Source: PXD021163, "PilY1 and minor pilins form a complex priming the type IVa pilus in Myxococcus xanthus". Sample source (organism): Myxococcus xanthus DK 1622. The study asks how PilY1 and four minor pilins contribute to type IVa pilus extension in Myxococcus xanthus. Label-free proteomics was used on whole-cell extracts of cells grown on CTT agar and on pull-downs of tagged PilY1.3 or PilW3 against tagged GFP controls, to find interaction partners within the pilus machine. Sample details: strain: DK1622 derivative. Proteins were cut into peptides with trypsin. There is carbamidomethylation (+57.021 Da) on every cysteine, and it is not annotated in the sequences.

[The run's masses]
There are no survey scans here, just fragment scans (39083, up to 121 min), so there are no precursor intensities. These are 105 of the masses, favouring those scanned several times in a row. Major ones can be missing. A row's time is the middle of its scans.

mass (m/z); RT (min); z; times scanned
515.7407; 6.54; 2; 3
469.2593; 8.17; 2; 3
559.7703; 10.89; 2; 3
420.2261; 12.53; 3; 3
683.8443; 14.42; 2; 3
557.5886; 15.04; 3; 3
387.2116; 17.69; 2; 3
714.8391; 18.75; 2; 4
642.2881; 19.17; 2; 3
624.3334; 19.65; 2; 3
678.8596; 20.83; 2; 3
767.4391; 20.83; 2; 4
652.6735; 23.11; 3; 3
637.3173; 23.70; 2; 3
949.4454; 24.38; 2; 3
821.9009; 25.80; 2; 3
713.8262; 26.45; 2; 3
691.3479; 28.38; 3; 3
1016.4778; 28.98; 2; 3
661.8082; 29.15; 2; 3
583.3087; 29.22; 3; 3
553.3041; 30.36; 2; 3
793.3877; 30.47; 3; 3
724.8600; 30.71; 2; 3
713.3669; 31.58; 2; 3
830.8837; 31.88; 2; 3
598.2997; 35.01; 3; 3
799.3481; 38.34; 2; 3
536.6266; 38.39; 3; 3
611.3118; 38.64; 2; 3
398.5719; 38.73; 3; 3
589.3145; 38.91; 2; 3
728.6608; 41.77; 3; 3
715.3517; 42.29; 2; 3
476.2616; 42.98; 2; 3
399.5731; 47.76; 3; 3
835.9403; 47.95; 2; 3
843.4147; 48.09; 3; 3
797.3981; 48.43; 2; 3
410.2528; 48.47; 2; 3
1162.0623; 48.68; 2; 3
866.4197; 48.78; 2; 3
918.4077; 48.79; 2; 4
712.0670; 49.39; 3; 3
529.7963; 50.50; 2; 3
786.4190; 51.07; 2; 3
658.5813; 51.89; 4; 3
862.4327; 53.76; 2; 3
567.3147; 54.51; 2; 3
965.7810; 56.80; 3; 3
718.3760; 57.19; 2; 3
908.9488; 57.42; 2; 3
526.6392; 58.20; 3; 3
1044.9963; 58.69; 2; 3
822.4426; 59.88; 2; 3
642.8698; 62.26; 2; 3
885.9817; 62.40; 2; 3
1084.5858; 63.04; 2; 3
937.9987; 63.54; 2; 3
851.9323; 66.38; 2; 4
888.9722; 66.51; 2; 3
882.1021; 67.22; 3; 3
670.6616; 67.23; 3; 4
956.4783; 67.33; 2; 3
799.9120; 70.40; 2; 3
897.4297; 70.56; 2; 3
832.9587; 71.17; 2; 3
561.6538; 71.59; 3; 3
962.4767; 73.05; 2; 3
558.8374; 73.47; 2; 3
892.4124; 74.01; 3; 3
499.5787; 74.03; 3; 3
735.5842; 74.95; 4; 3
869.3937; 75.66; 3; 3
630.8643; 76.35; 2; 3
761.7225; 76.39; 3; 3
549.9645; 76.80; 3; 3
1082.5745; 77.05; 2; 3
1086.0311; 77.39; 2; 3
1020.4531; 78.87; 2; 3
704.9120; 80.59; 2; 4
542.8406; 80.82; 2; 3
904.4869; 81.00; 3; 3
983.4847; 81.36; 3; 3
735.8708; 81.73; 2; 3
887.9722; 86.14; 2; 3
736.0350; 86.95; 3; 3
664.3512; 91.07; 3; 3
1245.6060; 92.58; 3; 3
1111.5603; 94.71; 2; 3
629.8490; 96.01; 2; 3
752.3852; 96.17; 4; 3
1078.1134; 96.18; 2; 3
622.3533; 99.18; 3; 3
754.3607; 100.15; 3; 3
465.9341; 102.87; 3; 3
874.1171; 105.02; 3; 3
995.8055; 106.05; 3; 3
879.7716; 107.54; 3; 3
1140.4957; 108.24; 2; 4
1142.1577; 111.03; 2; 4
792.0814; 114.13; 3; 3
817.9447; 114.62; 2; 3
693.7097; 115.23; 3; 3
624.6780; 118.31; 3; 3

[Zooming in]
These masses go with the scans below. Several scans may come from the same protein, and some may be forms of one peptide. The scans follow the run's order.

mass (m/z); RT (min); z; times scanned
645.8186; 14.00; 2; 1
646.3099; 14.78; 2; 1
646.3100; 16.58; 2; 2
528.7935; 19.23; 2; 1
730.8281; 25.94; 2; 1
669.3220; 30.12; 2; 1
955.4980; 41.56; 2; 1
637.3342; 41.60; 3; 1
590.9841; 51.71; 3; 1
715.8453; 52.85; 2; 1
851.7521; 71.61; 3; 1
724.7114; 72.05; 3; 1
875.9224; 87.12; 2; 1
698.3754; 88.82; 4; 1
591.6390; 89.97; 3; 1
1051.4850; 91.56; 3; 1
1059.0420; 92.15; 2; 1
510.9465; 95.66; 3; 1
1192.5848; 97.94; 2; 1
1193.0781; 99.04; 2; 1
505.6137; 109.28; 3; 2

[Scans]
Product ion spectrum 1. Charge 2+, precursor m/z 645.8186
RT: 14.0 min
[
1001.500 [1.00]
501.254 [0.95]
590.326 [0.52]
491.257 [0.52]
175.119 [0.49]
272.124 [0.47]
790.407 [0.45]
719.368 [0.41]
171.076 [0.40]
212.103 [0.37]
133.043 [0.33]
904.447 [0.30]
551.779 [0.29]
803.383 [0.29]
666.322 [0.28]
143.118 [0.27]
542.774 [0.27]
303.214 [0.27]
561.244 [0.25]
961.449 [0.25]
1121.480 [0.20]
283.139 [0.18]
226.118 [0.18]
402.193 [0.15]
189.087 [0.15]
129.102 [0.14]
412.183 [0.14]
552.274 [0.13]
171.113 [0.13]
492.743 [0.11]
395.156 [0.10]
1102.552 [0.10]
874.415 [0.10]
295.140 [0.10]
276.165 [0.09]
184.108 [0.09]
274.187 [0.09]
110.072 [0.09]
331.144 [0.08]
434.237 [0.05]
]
Best candidate: STTPNAEVGSATR
ID confidence: 99%
Other candidates: n/a
Protein: Penicillin acylase family protein (MXAN_2906, Q1D8A6)
Marked peaks:
m/z 171.076: b2-H2O
m/z 175.119: y1
m/z 184.108: internal PN-CO
m/z 189.087: b2
m/z 212.103: internal PN
m/z 272.124: b3-H2O
m/z 276.165: y2
m/z 283.139: internal PNA
m/z 412.183: internal PNAE
m/z 434.237: y4
m/z 491.257: y5
m/z 492.743: y10-NH3++
m/z 501.254: y10++
m/z 542.774: y11-H2O++
m/z 551.779: y11++
m/z 590.326: y6
m/z 719.368: y7
m/z 790.407: y8
m/z 904.447: y9
m/z 1001.500: y10
m/z 1102.552: y11
Apparently also in the isolation window: GLCSAHYQAER (2+), giving b2 171.113, b3 331.144, y5 666.322, y6 803.383, y7 874.415, y8 961.449, y9 1121.480

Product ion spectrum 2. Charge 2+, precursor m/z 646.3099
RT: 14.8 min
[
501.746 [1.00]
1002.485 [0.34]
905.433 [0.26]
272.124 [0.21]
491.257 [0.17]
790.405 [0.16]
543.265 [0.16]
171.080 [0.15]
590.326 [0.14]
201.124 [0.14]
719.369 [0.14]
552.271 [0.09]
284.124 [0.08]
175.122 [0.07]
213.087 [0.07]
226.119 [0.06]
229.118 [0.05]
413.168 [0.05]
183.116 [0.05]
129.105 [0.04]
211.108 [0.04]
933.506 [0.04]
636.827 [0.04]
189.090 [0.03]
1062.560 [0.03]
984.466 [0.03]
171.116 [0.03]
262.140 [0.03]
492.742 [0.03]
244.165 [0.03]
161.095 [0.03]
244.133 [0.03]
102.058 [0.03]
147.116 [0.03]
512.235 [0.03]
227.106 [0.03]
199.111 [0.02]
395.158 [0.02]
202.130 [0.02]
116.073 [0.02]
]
Against scan 1, this peptide measures about 0.98 Da heavier. Shared peaks include scan 1's y5, y6, y7 and y8. Moved by the same mass, divided by the ion's charge: scan 1's y9 to 905.433, y10 to 1002.485, y10++ to 501.746, y11++ to 552.271.
Best candidate: STTPN[Deamidated]AEVGSATR
ID confidence: 99%
Other candidates: n/a
Protein: Penicillin acylase family protein (MXAN_2906, Q1D8A6)
Marked peaks:
m/z 201.124: internal EV-CO
m/z 211.108: internal EV-H2O
m/z 213.087: internal PN[Deamidated]
m/z 229.118: internal EV
m/z 262.140: a3
m/z 272.124: b3-H2O
m/z 284.124: internal PN[Deamidated]A
m/z 413.168: internal PN[Deamidated]AE
m/z 491.257: y5
m/z 492.742: y10-H2O++
m/z 501.746: y10++
m/z 512.235: internal PN[Deamidated]AEV
m/z 543.265: y11-H2O++
m/z 552.271: y11++
m/z 590.326: y6
m/z 719.369: y7
m/z 790.405: y8
m/z 905.433: y9
m/z 984.466: y10-H2O
m/z 1002.485: y10

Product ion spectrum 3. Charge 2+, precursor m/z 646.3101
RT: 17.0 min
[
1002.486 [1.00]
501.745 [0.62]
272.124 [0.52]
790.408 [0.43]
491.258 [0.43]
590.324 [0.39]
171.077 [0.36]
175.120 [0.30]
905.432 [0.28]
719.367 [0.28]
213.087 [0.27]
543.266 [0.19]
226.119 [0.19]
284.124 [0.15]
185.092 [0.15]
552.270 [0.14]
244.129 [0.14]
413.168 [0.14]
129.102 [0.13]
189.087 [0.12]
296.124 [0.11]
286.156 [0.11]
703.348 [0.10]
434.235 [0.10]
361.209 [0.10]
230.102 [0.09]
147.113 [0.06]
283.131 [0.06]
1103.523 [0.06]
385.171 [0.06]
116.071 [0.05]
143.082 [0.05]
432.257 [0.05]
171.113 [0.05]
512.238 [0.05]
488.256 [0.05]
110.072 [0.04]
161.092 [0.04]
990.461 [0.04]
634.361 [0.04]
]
Same precursor as scan 2, but 2 min later. Shared peaks include scan 2's y5, y6, y7, y8, y9, y10, y10++ and y11++.
Best candidate: STTPN[Deamidated]AEVGSATR
ID confidence: 99%
Other candidates: n/a
Protein: Penicillin acylase family protein (MXAN_2906, Q1D8A6)
Marked peaks:
m/z 161.092: a2
m/z 171.077: b2-H2O
m/z 175.120: y1
m/z 185.092: internal PN[Deamidated]-CO
m/z 189.087: b2
m/z 213.087: internal PN[Deamidated]
m/z 226.119: internal VGS-H2O
m/z 244.129: internal VGS
m/z 272.124: b3-H2O
m/z 284.124: internal PN[Deamidated]A
m/z 385.171: internal TPN[Deamidated]A
m/z 413.168: internal PN[Deamidated]AE
m/z 434.235: y4
m/z 491.258: y5
m/z 501.745: y10++
m/z 512.238: internal PN[Deamidated]AEV
m/z 543.266: y11-H2O++
m/z 552.270: y11++
m/z 590.324: y6
m/z 719.367: y7
m/z 790.408: y8
m/z 905.432: y9
m/z 1002.486: y10
m/z 1103.523: y11

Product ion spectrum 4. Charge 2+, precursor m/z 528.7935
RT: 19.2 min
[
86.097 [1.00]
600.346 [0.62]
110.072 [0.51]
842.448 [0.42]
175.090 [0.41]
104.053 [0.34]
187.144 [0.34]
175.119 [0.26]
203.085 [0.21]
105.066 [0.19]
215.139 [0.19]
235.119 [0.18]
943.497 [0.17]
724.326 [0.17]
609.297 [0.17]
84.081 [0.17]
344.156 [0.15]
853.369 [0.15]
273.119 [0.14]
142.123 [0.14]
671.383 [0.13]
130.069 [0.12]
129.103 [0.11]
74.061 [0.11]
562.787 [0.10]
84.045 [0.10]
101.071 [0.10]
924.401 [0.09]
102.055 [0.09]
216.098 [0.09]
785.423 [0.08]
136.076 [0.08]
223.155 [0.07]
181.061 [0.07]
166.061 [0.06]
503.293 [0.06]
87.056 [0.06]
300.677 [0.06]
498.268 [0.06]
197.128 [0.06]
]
Best candidate: ITGNAPASGLR
ID confidence: 99%
Other candidates: n/a
Protein: Hydrolase (MXAN_5129, Q1D240)
Marked peaks:
m/z 74.061: imm. T
m/z 86.097: imm. L/I
m/z 87.056: imm. N
m/z 175.119: y1
m/z 187.144: a2
m/z 197.128: b2-H2O
m/z 215.139: b2
m/z 216.098: internal ASG
m/z 273.119: internal TGN
m/z 300.677: y6++
m/z 344.156: internal TGNA
m/z 503.293: y5
m/z 600.346: y6
m/z 671.383: y7
m/z 785.423: y8
m/z 842.448: y9
m/z 943.497: y10
Apparently also in the isolation window: MAEDGTFER (2+), giving b2 203.085, y5 609.297, y6 724.326, y7 853.369, y8 924.401

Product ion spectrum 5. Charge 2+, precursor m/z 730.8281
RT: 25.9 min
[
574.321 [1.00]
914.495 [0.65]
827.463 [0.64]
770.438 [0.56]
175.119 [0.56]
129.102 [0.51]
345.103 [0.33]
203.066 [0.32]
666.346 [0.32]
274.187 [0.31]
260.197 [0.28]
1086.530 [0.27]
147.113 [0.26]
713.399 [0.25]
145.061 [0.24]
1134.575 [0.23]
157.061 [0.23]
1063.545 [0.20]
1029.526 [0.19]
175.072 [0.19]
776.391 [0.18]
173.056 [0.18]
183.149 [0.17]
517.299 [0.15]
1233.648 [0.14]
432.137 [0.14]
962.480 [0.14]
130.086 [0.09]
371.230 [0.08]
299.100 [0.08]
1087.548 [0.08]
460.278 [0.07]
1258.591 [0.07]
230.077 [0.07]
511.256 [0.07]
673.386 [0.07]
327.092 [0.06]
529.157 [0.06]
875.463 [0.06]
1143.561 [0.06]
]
Best candidate: SDN[Deamidated]GGDSGPVGGAELK
ID confidence: 98%
Other candidates: n/a
Protein: Uncharacterized protein (MXAN_3056, Q1D7V9)
Marked peaks:
m/z 129.102: y1-H2O
m/z 130.086: y1-NH3
m/z 145.061: internal SG
m/z 147.113: y1
m/z 173.056: internal N[Deamidated]G
m/z 175.072: a2
m/z 203.066: b2
m/z 230.077: internal N[Deamidated]GG
m/z 260.197: y2
m/z 345.103: internal DN[Deamidated]GG
m/z 371.230: y3-H2O
m/z 432.137: b5
m/z 460.278: y4
m/z 517.299: y5
m/z 529.157: b6-H2O
m/z 574.321: y6
m/z 673.386: y7
m/z 770.438: y8
m/z 827.463: y9
m/z 914.495: y10
m/z 1029.526: y11
m/z 1143.561: y13
m/z 1258.591: y14

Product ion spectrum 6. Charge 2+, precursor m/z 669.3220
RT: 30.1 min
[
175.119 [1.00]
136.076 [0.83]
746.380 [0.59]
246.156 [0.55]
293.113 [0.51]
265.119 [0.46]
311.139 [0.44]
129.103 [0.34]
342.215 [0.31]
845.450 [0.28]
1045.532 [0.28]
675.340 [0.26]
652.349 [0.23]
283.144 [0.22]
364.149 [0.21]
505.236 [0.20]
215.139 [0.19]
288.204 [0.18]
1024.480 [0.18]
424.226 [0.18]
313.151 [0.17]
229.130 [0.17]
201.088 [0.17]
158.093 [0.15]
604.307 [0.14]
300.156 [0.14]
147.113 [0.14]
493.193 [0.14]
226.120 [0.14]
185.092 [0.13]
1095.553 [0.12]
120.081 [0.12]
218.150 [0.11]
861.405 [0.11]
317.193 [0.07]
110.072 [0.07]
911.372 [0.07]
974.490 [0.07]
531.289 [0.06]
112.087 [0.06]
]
Best candidate: YEAEVAAVSGDAR
ID confidence: 99%
Other candidates: n/a
Protein: Tetratricopeptide repeat protein (MXAN_1923, Q1DB06)
Marked peaks:
m/z 112.087: imm. R-NH3
m/z 136.076: imm. Y
m/z 158.093: y1-NH3
m/z 175.119: y1
m/z 201.088: internal EA
m/z 229.130: y2-NH3
m/z 246.156: y2
m/z 265.119: a2
m/z 293.113: b2
m/z 300.156: internal AEV
m/z 364.149: b3
m/z 493.193: b4
m/z 505.236: y5
m/z 604.307: y6
m/z 675.340: y7
m/z 746.380: y8
m/z 845.450: y9
m/z 974.490: y10
m/z 1045.532: y11

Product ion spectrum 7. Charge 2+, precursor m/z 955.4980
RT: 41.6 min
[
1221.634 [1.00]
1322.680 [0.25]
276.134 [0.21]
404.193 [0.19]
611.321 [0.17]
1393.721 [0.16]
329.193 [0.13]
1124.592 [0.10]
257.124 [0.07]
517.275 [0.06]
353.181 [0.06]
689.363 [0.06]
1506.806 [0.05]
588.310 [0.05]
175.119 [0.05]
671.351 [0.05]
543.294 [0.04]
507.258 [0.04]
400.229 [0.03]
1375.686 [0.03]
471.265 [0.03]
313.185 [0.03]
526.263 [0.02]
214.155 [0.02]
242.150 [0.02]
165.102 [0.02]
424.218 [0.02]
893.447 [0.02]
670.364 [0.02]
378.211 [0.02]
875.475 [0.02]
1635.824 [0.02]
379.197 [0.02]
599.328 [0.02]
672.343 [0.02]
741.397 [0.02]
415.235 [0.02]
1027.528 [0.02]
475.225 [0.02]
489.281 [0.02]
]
Best candidate: FQQLATPPSAQAAQAAPGR
ID confidence: 99%
Other candidates: n/a
Protein: Tetratricopeptide repeat protein (MXAN_1923, Q1DB06)
Marked peaks:
m/z 175.119: y1
m/z 214.155: internal QL-CO
m/z 242.150: internal QL
m/z 257.124: internal QQ
m/z 276.134: b2
m/z 313.185: internal QLA
m/z 329.193: y3
m/z 353.181: internal PPSA
m/z 400.229: y4
m/z 404.193: b3
m/z 471.265: y5
m/z 489.281: a4
m/z 517.275: b4
m/z 526.263: internal PSAQAA
m/z 588.310: b5
m/z 599.328: y6
m/z 611.321: y13++
m/z 670.364: y7
m/z 671.351: b6-H2O
m/z 672.343: b6-NH3
m/z 689.363: b6
m/z 741.397: y8
m/z 1027.528: y11
m/z 1124.592: y12
m/z 1221.634: y13
m/z 1322.680: y14
m/z 1393.721: y15
m/z 1506.806: y16

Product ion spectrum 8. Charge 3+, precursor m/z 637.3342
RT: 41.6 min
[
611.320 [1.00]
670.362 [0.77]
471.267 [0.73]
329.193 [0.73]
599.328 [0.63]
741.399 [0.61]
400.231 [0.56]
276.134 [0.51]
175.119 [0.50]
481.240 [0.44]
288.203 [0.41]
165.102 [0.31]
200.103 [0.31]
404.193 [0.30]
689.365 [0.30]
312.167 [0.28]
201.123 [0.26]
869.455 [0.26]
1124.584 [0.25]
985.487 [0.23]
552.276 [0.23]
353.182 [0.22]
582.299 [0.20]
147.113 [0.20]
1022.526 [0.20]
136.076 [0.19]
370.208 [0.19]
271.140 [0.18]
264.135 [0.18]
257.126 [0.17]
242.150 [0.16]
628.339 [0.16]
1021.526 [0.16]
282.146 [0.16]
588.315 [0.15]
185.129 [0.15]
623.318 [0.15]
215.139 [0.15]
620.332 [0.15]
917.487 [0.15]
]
Same neutral mass as scan 7, at another charge and at about the same time. Recurring here: that scan's y3, y4, y5, y6, y7, y8, y12 and y13++.
Best candidate: FQQLATPPSAQAAQAAPGR
ID confidence: 99%
Other candidates: n/a
Protein: Tetratricopeptide repeat protein (MXAN_1923, Q1DB06)
Marked peaks:
m/z 165.102: y3++
m/z 175.119: y1
m/z 185.129: internal LA
m/z 200.103: internal AQ
m/z 242.150: internal QL
m/z 257.126: internal QQ
m/z 264.135: internal PPS-H2O
m/z 271.140: internal AQA
m/z 276.134: b2
m/z 282.146: internal PPS
m/z 312.167: y3-NH3
m/z 329.193: y3
m/z 353.182: internal PPSA
m/z 370.208: internal QQL
m/z 400.231: y4
m/z 404.193: b3
m/z 471.267: y5
m/z 481.240: internal PPSAQ
m/z 552.276: internal PPSAQA
m/z 582.299: y6-NH3
m/z 588.315: b5
m/z 599.328: y6
m/z 611.320: y13++
m/z 670.362: y7
m/z 689.365: b6
m/z 741.399: y8
m/z 869.455: y9
m/z 1124.584: y12

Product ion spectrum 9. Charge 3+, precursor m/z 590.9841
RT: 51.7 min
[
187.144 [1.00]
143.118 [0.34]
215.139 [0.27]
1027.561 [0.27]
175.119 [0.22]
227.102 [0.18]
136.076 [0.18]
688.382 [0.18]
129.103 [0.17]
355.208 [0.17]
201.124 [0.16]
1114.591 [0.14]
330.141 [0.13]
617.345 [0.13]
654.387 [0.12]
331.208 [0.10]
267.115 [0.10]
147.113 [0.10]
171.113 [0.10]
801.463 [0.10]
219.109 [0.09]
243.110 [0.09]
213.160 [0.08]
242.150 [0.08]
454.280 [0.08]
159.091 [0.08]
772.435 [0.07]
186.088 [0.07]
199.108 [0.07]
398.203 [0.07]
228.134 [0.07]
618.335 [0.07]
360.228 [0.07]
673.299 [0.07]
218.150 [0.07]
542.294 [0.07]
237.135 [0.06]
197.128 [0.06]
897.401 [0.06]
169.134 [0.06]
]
Best candidate: TLSGGQLSPEIAYVHAK
ID confidence: 99%
Other candidates: n/a
Protein: Tetratricopeptide repeat protein (MXAN_1923, Q1DB06)
Marked peaks:
m/z 129.103: y1-H2O
m/z 136.076: imm. Y
m/z 147.113: y1
m/z 186.088: internal GQ
m/z 187.144: a2
m/z 197.128: b2-H2O
m/z 199.108: internal PE-CO
m/z 201.124: y2-NH3
m/z 215.139: b2
m/z 218.150: y2
m/z 227.102: internal PE
m/z 237.135: internal VH
m/z 242.150: internal QL
m/z 243.110: internal GGQ
m/z 330.141: internal SGGQ
m/z 355.208: y3
m/z 398.203: b5-H2O
m/z 454.280: y4
m/z 617.345: y5
m/z 688.382: y6
m/z 801.463: y7
m/z 1027.561: y9
m/z 1114.591: y10

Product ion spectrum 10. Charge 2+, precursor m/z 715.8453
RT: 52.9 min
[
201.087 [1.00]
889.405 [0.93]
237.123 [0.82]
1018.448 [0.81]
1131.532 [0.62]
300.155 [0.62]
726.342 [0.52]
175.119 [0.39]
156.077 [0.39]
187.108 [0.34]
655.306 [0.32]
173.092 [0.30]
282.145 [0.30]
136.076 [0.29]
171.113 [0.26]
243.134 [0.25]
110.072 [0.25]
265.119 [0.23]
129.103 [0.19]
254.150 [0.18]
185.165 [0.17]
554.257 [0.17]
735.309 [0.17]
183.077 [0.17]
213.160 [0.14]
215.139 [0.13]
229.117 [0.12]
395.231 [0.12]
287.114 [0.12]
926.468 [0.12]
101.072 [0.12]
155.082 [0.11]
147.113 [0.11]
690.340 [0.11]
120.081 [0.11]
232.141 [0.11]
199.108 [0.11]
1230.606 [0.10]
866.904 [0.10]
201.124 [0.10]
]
Best candidate: EAVLEYATSYER
ID confidence: 99%
Other candidates: n/a
Protein: Uncharacterized protein (MXAN_3056, Q1D7V9)
Marked peaks:
m/z 136.076: imm. Y
m/z 171.113: internal AV
m/z 173.092: a2
m/z 175.119: y1
m/z 183.077: b2-H2O
m/z 185.165: internal VL-CO
m/z 201.087: b2
m/z 213.160: internal VL
m/z 215.139: internal LE-CO
m/z 243.134: internal LE
m/z 282.145: b3-H2O
m/z 300.155: b3
m/z 395.231: b4-H2O
m/z 554.257: y4
m/z 655.306: y5
m/z 726.342: y6
m/z 889.405: y7
m/z 1018.448: y8
m/z 1131.532: y9
m/z 1230.606: y10

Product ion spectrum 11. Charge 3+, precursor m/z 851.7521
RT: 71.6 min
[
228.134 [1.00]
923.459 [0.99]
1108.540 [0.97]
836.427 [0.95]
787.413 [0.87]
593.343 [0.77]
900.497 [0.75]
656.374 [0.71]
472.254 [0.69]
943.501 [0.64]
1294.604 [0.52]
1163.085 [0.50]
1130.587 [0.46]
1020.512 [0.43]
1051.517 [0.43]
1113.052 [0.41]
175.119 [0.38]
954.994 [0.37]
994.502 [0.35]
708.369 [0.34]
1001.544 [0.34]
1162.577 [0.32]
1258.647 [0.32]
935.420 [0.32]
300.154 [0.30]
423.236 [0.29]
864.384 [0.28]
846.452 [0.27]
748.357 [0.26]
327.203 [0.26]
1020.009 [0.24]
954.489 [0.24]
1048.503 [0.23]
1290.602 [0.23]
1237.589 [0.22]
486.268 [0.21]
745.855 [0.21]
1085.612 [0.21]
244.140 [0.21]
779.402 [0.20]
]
Best candidate: TRLN[Deamidated]AVMLTEQGEGGASGADGLFTR picked at isotope +1
ID confidence: 90%
Other candidates: n/a
Protein: Penicillin acylase family protein (MXAN_2906, Q1D8A6)
Marked peaks:
m/z 175.119: y1
m/z 300.154: internal LN[Deamidated]A
m/z 423.236: y3
m/z 486.268: b4
m/z 593.343: y5
m/z 656.374: b6
m/z 708.369: y6
m/z 779.402: y7
m/z 787.413: b7
m/z 836.427: y8
m/z 900.497: b8
m/z 923.459: y9
m/z 994.502: y10
m/z 1001.544: b9
m/z 1051.517: y11
m/z 1108.540: y12
m/z 1130.587: b10
m/z 1237.589: y13
m/z 1258.647: b11
m/z 1294.604: y14

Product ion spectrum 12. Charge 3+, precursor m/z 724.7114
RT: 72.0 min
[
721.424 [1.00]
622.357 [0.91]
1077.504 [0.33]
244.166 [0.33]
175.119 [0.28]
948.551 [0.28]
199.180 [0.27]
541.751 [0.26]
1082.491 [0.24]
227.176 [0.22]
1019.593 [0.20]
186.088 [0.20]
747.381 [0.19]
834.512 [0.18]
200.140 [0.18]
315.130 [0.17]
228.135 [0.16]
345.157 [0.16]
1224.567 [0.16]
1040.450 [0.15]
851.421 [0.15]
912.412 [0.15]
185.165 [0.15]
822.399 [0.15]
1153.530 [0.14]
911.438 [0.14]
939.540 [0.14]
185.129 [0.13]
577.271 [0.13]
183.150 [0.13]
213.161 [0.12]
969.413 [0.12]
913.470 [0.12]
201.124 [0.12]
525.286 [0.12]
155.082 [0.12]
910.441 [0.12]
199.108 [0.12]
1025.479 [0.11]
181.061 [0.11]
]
Best candidate: IPIHGGGN[Deamidated]YDGAANIVGFGTLK
ID confidence: 80%
Other candidates: anything else, probability 20%
Protein: Penicillin acylase family protein (MXAN_2906, Q1D8A6), if the peptide is right
Marked peaks:
m/z 183.150: a2
m/z 185.165: internal IV-CO
m/z 186.088: internal AN
m/z 200.140: internal NI-CO
m/z 201.124: y4-NH3++
m/z 213.161: internal IV
m/z 228.135: internal NI
m/z 315.130: internal DGAA
m/z 541.751: b11++
m/z 577.271: b12++
m/z 622.357: y6
m/z 721.424: y7
m/z 747.381: b8
m/z 834.512: y8
m/z 910.441: b9
m/z 948.551: y9
m/z 1019.593: y10
m/z 1025.479: b10
m/z 1082.491: b11
m/z 1153.530: b12
m/z 1224.567: b13

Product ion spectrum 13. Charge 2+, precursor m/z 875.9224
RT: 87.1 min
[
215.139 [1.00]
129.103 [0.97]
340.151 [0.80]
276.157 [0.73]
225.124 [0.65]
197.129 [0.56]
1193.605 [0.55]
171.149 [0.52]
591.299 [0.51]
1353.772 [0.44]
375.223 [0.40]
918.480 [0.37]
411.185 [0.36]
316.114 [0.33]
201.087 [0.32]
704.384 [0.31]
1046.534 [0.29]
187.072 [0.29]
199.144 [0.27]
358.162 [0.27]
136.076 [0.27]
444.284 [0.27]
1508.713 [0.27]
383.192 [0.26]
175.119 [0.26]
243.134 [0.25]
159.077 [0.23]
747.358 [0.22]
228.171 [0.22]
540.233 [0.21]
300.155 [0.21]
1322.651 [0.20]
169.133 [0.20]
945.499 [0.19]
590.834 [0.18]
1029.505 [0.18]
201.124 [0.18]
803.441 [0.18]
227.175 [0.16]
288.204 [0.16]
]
Best candidate: ELDAEFQDVLSEVKE
ID confidence: 99%
Other candidates: n/a
Protein: Tetratricopeptide repeat protein (MXAN_1923, Q1DB06)
Marked peaks:
m/z 159.077: internal DA-CO
m/z 187.072: internal DA
m/z 201.087: internal AE
m/z 201.124: internal LS
m/z 215.139: a2
m/z 225.124: b2-H2O
m/z 228.171: internal VK
m/z 243.134: b2
m/z 276.157: y2
m/z 300.155: internal LDA
m/z 316.114: internal DAE
m/z 340.151: b3-H2O
m/z 358.162: b3
m/z 375.223: y3
m/z 411.185: b4-H2O
m/z 540.233: b5-H2O
m/z 591.299: y5
m/z 704.384: y6
m/z 918.480: y8
m/z 1029.505: y9-NH3
m/z 1046.534: y9
m/z 1193.605: y10
m/z 1322.651: y11
m/z 1508.713: y13

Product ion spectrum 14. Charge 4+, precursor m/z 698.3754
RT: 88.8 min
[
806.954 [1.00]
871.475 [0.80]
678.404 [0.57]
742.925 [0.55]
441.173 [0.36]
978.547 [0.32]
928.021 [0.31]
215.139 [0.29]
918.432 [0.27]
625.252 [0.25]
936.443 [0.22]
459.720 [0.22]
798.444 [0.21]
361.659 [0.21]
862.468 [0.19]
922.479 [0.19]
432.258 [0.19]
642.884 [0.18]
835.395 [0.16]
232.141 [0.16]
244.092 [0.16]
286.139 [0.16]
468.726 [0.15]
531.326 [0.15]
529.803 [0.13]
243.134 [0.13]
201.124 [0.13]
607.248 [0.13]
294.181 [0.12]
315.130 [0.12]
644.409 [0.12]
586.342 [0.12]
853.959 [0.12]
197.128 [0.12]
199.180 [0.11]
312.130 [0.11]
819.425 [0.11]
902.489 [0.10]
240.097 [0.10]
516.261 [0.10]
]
Best candidate: SSHEPSPLTLEQEALLREELVSLGR
ID confidence: 90%
Other candidates: n/a
Protein: Uncharacterized protein (MXAN_3056, Q1D7V9)
Marked peaks:
m/z 197.128: internal LT-H2O
m/z 201.124: internal SL
m/z 215.139: internal LT
m/z 232.141: y2
m/z 243.134: internal LE
m/z 312.130: b3
m/z 361.659: b7++
m/z 432.258: y4
m/z 441.173: b4
m/z 459.720: b9-H2O++
m/z 468.726: b9++
m/z 516.261: b10-H2O++
m/z 529.803: y9++
m/z 531.326: y5
m/z 586.342: y10++
m/z 607.248: b6-H2O
m/z 625.252: b6
m/z 642.884: y11++
m/z 644.409: y6
m/z 678.404: y12++
m/z 742.925: y13++
m/z 798.444: y14-NH3++
m/z 806.954: y14++
m/z 835.395: b8
m/z 862.468: y15-H2O++
m/z 871.475: y15++
m/z 902.489: y8
m/z 918.432: b9-H2O
m/z 928.021: y16++
m/z 936.443: b9
m/z 978.547: y17++

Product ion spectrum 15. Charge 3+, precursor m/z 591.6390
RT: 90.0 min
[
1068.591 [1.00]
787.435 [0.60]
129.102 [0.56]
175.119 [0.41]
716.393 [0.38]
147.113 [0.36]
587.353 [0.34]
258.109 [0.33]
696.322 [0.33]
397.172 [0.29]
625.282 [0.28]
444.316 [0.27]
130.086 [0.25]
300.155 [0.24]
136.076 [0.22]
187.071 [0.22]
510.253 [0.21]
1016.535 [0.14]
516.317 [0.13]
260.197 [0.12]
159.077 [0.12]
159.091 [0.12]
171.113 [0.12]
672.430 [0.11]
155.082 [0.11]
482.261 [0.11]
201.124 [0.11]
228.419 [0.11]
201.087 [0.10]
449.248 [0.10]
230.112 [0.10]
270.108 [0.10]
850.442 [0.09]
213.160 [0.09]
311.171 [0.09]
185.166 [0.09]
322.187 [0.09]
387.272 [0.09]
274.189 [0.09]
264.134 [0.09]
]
Best candidate: ADAVDTALTQAEAELVR
ID confidence: 99%
Other candidates: n/a
Protein: Tetratricopeptide repeat protein (MXAN_1923, Q1DB06)
Marked peaks:
m/z 159.077: a2
m/z 175.119: y1
m/z 187.071: b2
m/z 230.112: a3
m/z 258.109: b3
m/z 274.189: y2
m/z 387.272: y3
m/z 449.248: y8-H2O++
m/z 516.317: y4
m/z 587.353: y5
m/z 716.393: y6
m/z 787.435: y7
m/z 1016.535: y9

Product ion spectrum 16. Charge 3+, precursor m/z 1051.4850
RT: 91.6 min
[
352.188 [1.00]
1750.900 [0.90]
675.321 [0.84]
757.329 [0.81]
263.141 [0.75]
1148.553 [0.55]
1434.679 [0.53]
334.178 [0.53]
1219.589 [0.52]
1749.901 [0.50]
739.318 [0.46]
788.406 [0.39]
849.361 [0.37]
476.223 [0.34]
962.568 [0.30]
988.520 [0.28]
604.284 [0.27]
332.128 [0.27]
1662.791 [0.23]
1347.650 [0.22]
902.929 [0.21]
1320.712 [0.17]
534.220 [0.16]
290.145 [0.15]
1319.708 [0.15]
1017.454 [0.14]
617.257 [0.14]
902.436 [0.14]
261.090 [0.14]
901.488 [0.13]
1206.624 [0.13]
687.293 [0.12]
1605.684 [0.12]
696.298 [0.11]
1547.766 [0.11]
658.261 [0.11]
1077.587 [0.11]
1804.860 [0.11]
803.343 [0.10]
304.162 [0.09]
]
Best candidate: CTGHTTVPYGTDTVDISQACSLIAQWDR
ID confidence: 99%
Other candidates: n/a
Protein: Penicillin acylase family protein (MXAN_2906, Q1D8A6)
Marked peaks:
m/z 290.145: y2
m/z 476.223: y3
m/z 534.220: internal PYGTD
m/z 604.284: y4
m/z 658.261: b6
m/z 675.321: y5
m/z 687.293: b13-H2O++
m/z 696.298: b13++
m/z 739.318: b7-H2O
m/z 757.329: b7
m/z 788.406: y6
m/z 803.343: b15++
m/z 901.488: y7
m/z 988.520: y8
m/z 1017.454: b9
m/z 1148.553: y9
m/z 1219.589: y10
m/z 1347.650: y11
m/z 1434.679: y12
m/z 1547.766: y13
m/z 1605.684: b15
m/z 1662.791: y14

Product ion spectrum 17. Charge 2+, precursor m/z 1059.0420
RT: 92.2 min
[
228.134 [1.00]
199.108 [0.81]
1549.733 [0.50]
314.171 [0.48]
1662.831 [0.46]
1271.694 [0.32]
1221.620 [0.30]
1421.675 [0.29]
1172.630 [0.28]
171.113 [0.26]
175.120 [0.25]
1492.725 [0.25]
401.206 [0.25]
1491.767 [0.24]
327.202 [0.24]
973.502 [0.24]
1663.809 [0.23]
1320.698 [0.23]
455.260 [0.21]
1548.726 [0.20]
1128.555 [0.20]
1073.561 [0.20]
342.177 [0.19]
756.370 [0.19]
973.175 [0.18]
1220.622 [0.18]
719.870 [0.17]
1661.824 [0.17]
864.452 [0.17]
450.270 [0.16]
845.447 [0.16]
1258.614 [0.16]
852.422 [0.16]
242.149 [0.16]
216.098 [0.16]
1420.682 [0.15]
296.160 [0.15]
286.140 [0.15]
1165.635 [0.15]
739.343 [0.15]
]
Best candidate: no confident match

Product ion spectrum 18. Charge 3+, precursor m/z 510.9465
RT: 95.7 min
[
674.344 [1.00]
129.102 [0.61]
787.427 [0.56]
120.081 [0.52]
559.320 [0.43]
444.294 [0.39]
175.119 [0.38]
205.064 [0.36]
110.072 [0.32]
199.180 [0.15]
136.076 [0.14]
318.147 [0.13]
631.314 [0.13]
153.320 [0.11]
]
Best candidate: GM[Oxidation]IAELLIDDVVAR
ID confidence: 99%
Other candidates: n/a
Protein: Penicillin acylase family protein (MXAN_2906, Q1D8A6)
Marked peaks:
m/z 175.119: y1
m/z 205.064: b2
m/z 318.147: b3
m/z 444.294: y4
m/z 559.320: y5
m/z 631.314: b6
m/z 674.344: y6
m/z 787.427: y7

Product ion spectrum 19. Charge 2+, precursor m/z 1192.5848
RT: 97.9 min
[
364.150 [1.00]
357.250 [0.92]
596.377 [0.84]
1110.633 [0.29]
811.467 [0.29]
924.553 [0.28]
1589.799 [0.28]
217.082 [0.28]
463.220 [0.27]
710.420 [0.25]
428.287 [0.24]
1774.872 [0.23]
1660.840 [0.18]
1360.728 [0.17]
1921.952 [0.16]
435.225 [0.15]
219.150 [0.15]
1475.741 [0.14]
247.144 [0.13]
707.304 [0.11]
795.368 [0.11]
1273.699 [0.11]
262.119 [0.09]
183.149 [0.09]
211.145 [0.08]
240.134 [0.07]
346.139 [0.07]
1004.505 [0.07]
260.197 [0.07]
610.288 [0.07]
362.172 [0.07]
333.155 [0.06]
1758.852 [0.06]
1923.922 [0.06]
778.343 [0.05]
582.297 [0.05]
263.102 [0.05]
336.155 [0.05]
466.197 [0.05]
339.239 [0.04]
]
Best candidate: TDFVFNANDSYWLTNPAAPLK
ID confidence: 99%
Other candidates: n/a
Protein: Penicillin acylase family protein (MXAN_2906, Q1D8A6)
Marked peaks:
m/z 183.149: internal PL-CO
m/z 211.145: internal PL
m/z 217.082: b2
m/z 219.150: internal FV-CO
m/z 240.134: internal PAA
m/z 247.144: internal FV
m/z 260.197: y2
m/z 262.119: internal FN
m/z 263.102: internal DF
m/z 333.155: internal FNA
m/z 336.155: a3
m/z 339.239: y3-H2O
m/z 346.139: b3-H2O
m/z 357.250: y3
m/z 362.172: internal DFV
m/z 364.150: b3
m/z 428.287: y4
m/z 435.225: a4
m/z 463.220: b4
m/z 582.297: a5
m/z 596.377: y6
m/z 610.288: b5
m/z 707.304: b6-NH3
m/z 710.420: y7
m/z 778.343: b7-NH3
m/z 795.368: b7
m/z 811.467: y8
m/z 924.553: y9
m/z 1110.633: y10
m/z 1273.699: y11
m/z 1360.728: y12
m/z 1589.799: y14
m/z 1660.840: y15
m/z 1774.872: y16
m/z 1921.952: y17

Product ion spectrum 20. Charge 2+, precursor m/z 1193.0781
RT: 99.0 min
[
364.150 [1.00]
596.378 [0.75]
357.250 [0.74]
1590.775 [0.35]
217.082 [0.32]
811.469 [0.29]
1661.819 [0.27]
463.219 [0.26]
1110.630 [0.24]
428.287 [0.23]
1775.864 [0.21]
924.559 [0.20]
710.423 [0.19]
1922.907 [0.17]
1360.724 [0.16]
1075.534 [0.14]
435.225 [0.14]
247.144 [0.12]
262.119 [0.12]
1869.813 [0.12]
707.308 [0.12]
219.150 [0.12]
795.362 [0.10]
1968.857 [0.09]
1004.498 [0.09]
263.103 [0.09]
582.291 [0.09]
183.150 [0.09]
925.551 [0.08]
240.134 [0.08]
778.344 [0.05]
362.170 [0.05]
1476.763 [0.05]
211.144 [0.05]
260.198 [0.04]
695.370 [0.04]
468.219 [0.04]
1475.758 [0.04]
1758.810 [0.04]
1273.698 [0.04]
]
Against scan 19, this peptide measures about 0.99 Da heavier. Shared peaks include that scan's y4, y6, y7, y8, y9, y10, y11 and y12. Shifted by that mass: that scan's y14 to 1590.775, y15 to 1661.819, y16 to 1775.864.
Best candidate: TDFVFNAN[Deamidated]DSYWLTNPAAPLK
ID confidence: 98%
Other candidates: n/a
Protein: Penicillin acylase family protein (MXAN_2906, Q1D8A6)
Marked peaks:
m/z 183.150: internal PL-CO
m/z 211.144: internal PL
m/z 217.082: b2
m/z 219.150: internal FV-CO
m/z 240.134: internal PAA
m/z 247.144: internal FV
m/z 260.198: y2
m/z 262.119: internal FN
m/z 263.103: internal DF
m/z 357.250: y3
m/z 362.170: internal DFV
m/z 364.150: b3
m/z 428.287: y4
m/z 435.225: a4
m/z 463.219: b4
m/z 596.378: y6
m/z 707.308: b6-NH3
m/z 710.423: y7
m/z 778.344: b7-NH3
m/z 795.362: b7
m/z 811.469: y8
m/z 924.559: y9
m/z 1110.630: y10
m/z 1273.698: y11
m/z 1360.724: y12
m/z 1475.758: y13
m/z 1476.763: y13 isotope
m/z 1590.775: y14
m/z 1661.819: y15
m/z 1775.864: y16
m/z 1869.813: b16-NH3

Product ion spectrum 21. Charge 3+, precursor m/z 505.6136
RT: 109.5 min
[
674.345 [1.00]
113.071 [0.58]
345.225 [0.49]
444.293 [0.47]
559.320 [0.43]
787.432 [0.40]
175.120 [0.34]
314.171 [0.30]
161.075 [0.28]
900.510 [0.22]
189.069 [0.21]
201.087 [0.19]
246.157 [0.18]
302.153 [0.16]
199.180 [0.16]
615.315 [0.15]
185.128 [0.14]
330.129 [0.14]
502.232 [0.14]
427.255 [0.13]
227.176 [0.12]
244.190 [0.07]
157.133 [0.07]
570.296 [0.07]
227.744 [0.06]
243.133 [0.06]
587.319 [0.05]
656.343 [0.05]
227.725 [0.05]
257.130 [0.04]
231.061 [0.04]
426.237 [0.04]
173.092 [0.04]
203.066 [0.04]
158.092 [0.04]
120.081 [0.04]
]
Against scan 18, the neutral mass is about 16.00 Da lighter. Shared peaks include that scan's y1, y4, y5, y6 and y7. Shifted by that mass: scan 18's b2 to 189.069, b3 to 302.153, b6 to 615.315.
Best candidate: GMIAELLIDDVVAR
ID confidence: 99%
Other candidates: n/a
Protein: Penicillin acylase family protein (MXAN_2906, Q1D8A6)
Marked peaks:
m/z 157.133: internal IA-CO
m/z 158.092: y1-NH3
m/z 161.075: a2
m/z 173.092: internal AE-CO
m/z 175.120: y1
m/z 185.128: internal IA
m/z 189.069: b2
m/z 199.180: internal LL-CO
m/z 201.087: internal AE
m/z 203.066: internal DD-CO
m/z 227.176: internal LL
m/z 231.061: internal DD
m/z 243.133: internal EL
m/z 246.157: y2
m/z 302.153: b3
m/z 314.171: internal IAE
m/z 330.129: internal DDV
m/z 345.225: y3
m/z 427.255: internal IAEL
m/z 444.293: y4
m/z 502.232: b5
m/z 559.320: y5
m/z 587.319: a6
m/z 615.315: b6
m/z 656.343: y6-H2O
m/z 674.345: y6
m/z 787.432: y7
m/z 900.510: y8

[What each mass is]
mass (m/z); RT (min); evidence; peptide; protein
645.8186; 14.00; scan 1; STTPNAEVGSATR; Penicillin acylase family protein (Q1D8A6)
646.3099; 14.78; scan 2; STTPN[Deamidated]AEVGSATR; Penicillin acylase family protein (Q1D8A6)
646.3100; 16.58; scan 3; STTPN[Deamidated]AEVGSATR; Penicillin acylase family protein (Q1D8A6)
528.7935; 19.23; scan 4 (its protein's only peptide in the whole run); ITGNAPASGLR; Hydrolase (Q1D240) (rests on one peptide)
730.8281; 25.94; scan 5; SDN[Deamidated]GGDSGPVGGAELK; Uncharacterized protein (Q1D7V9)
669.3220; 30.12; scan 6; YEAEVAAVSGDAR; Tetratricopeptide repeat protein (Q1DB06)
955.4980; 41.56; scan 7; FQQLATPPSAQAAQAAPGR; Tetratricopeptide repeat protein (Q1DB06)
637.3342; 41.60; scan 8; FQQLATPPSAQAAQAAPGR; Tetratricopeptide repeat protein (Q1DB06)
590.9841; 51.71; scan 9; TLSGGQLSPEIAYVHAK; Tetratricopeptide repeat protein (Q1DB06)
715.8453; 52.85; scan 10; EAVLEYATSYER; Uncharacterized protein (Q1D7V9)
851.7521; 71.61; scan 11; TRLN[Deamidated]AVMLTEQGEGGASGADGLFTR picked at isotope +1; Penicillin acylase family protein (Q1D8A6)
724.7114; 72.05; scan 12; IPIHGGGN[Deamidated]YDGAANIVGFGTLK (uncertain); Penicillin acylase family protein (Q1D8A6), if the peptide is right
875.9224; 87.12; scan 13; ELDAEFQDVLSEVKE; Tetratricopeptide repeat protein (Q1DB06)
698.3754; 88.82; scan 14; SSHEPSPLTLEQEALLREELVSLGR; Uncharacterized protein (Q1D7V9)
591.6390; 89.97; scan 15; ADAVDTALTQAEAELVR; Tetratricopeptide repeat protein (Q1DB06)
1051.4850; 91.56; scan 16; CTGHTTVPYGTDTVDISQACSLIAQWDR; Penicillin acylase family protein (Q1D8A6)
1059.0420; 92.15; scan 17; unknown; -
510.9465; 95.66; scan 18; GM[Oxidation]IAELLIDDVVAR; Penicillin acylase family protein (Q1D8A6)
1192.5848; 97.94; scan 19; TDFVFNANDSYWLTNPAAPLK; Penicillin acylase family protein (Q1D8A6)
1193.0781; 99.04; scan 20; TDFVFNAN[Deamidated]DSYWLTNPAAPLK; Penicillin acylase family protein (Q1D8A6)
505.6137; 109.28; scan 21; GMIAELLIDDVVAR; Penicillin acylase family protein (Q1D8A6)

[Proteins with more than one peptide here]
- Scans 1, 2, 3, 11, 16, 18, 19, 20 and 21: 5 peptides of Penicillin acylase family protein (MXAN_2906, Q1D8A6). These scans cover residues 494-514, 531-555, 567-608 and 724-736 of its 823 residues. Scan 12 may belong here too.
- Scans 5, 10 and 14: 3 peptides of Uncharacterized protein (MXAN_3056, Q1D7V9). These scans cover residues 135-146, 181-205 and 322-337 of its 479 residues.
- Scans 6, 7, 8, 9, 13 and 15: 5 peptides of Tetratricopeptide repeat protein (MXAN_1923, Q1DB06). These scans cover residues 179-195, 252-270, 491-507, 726-738 and 795-809 of its 809 residues.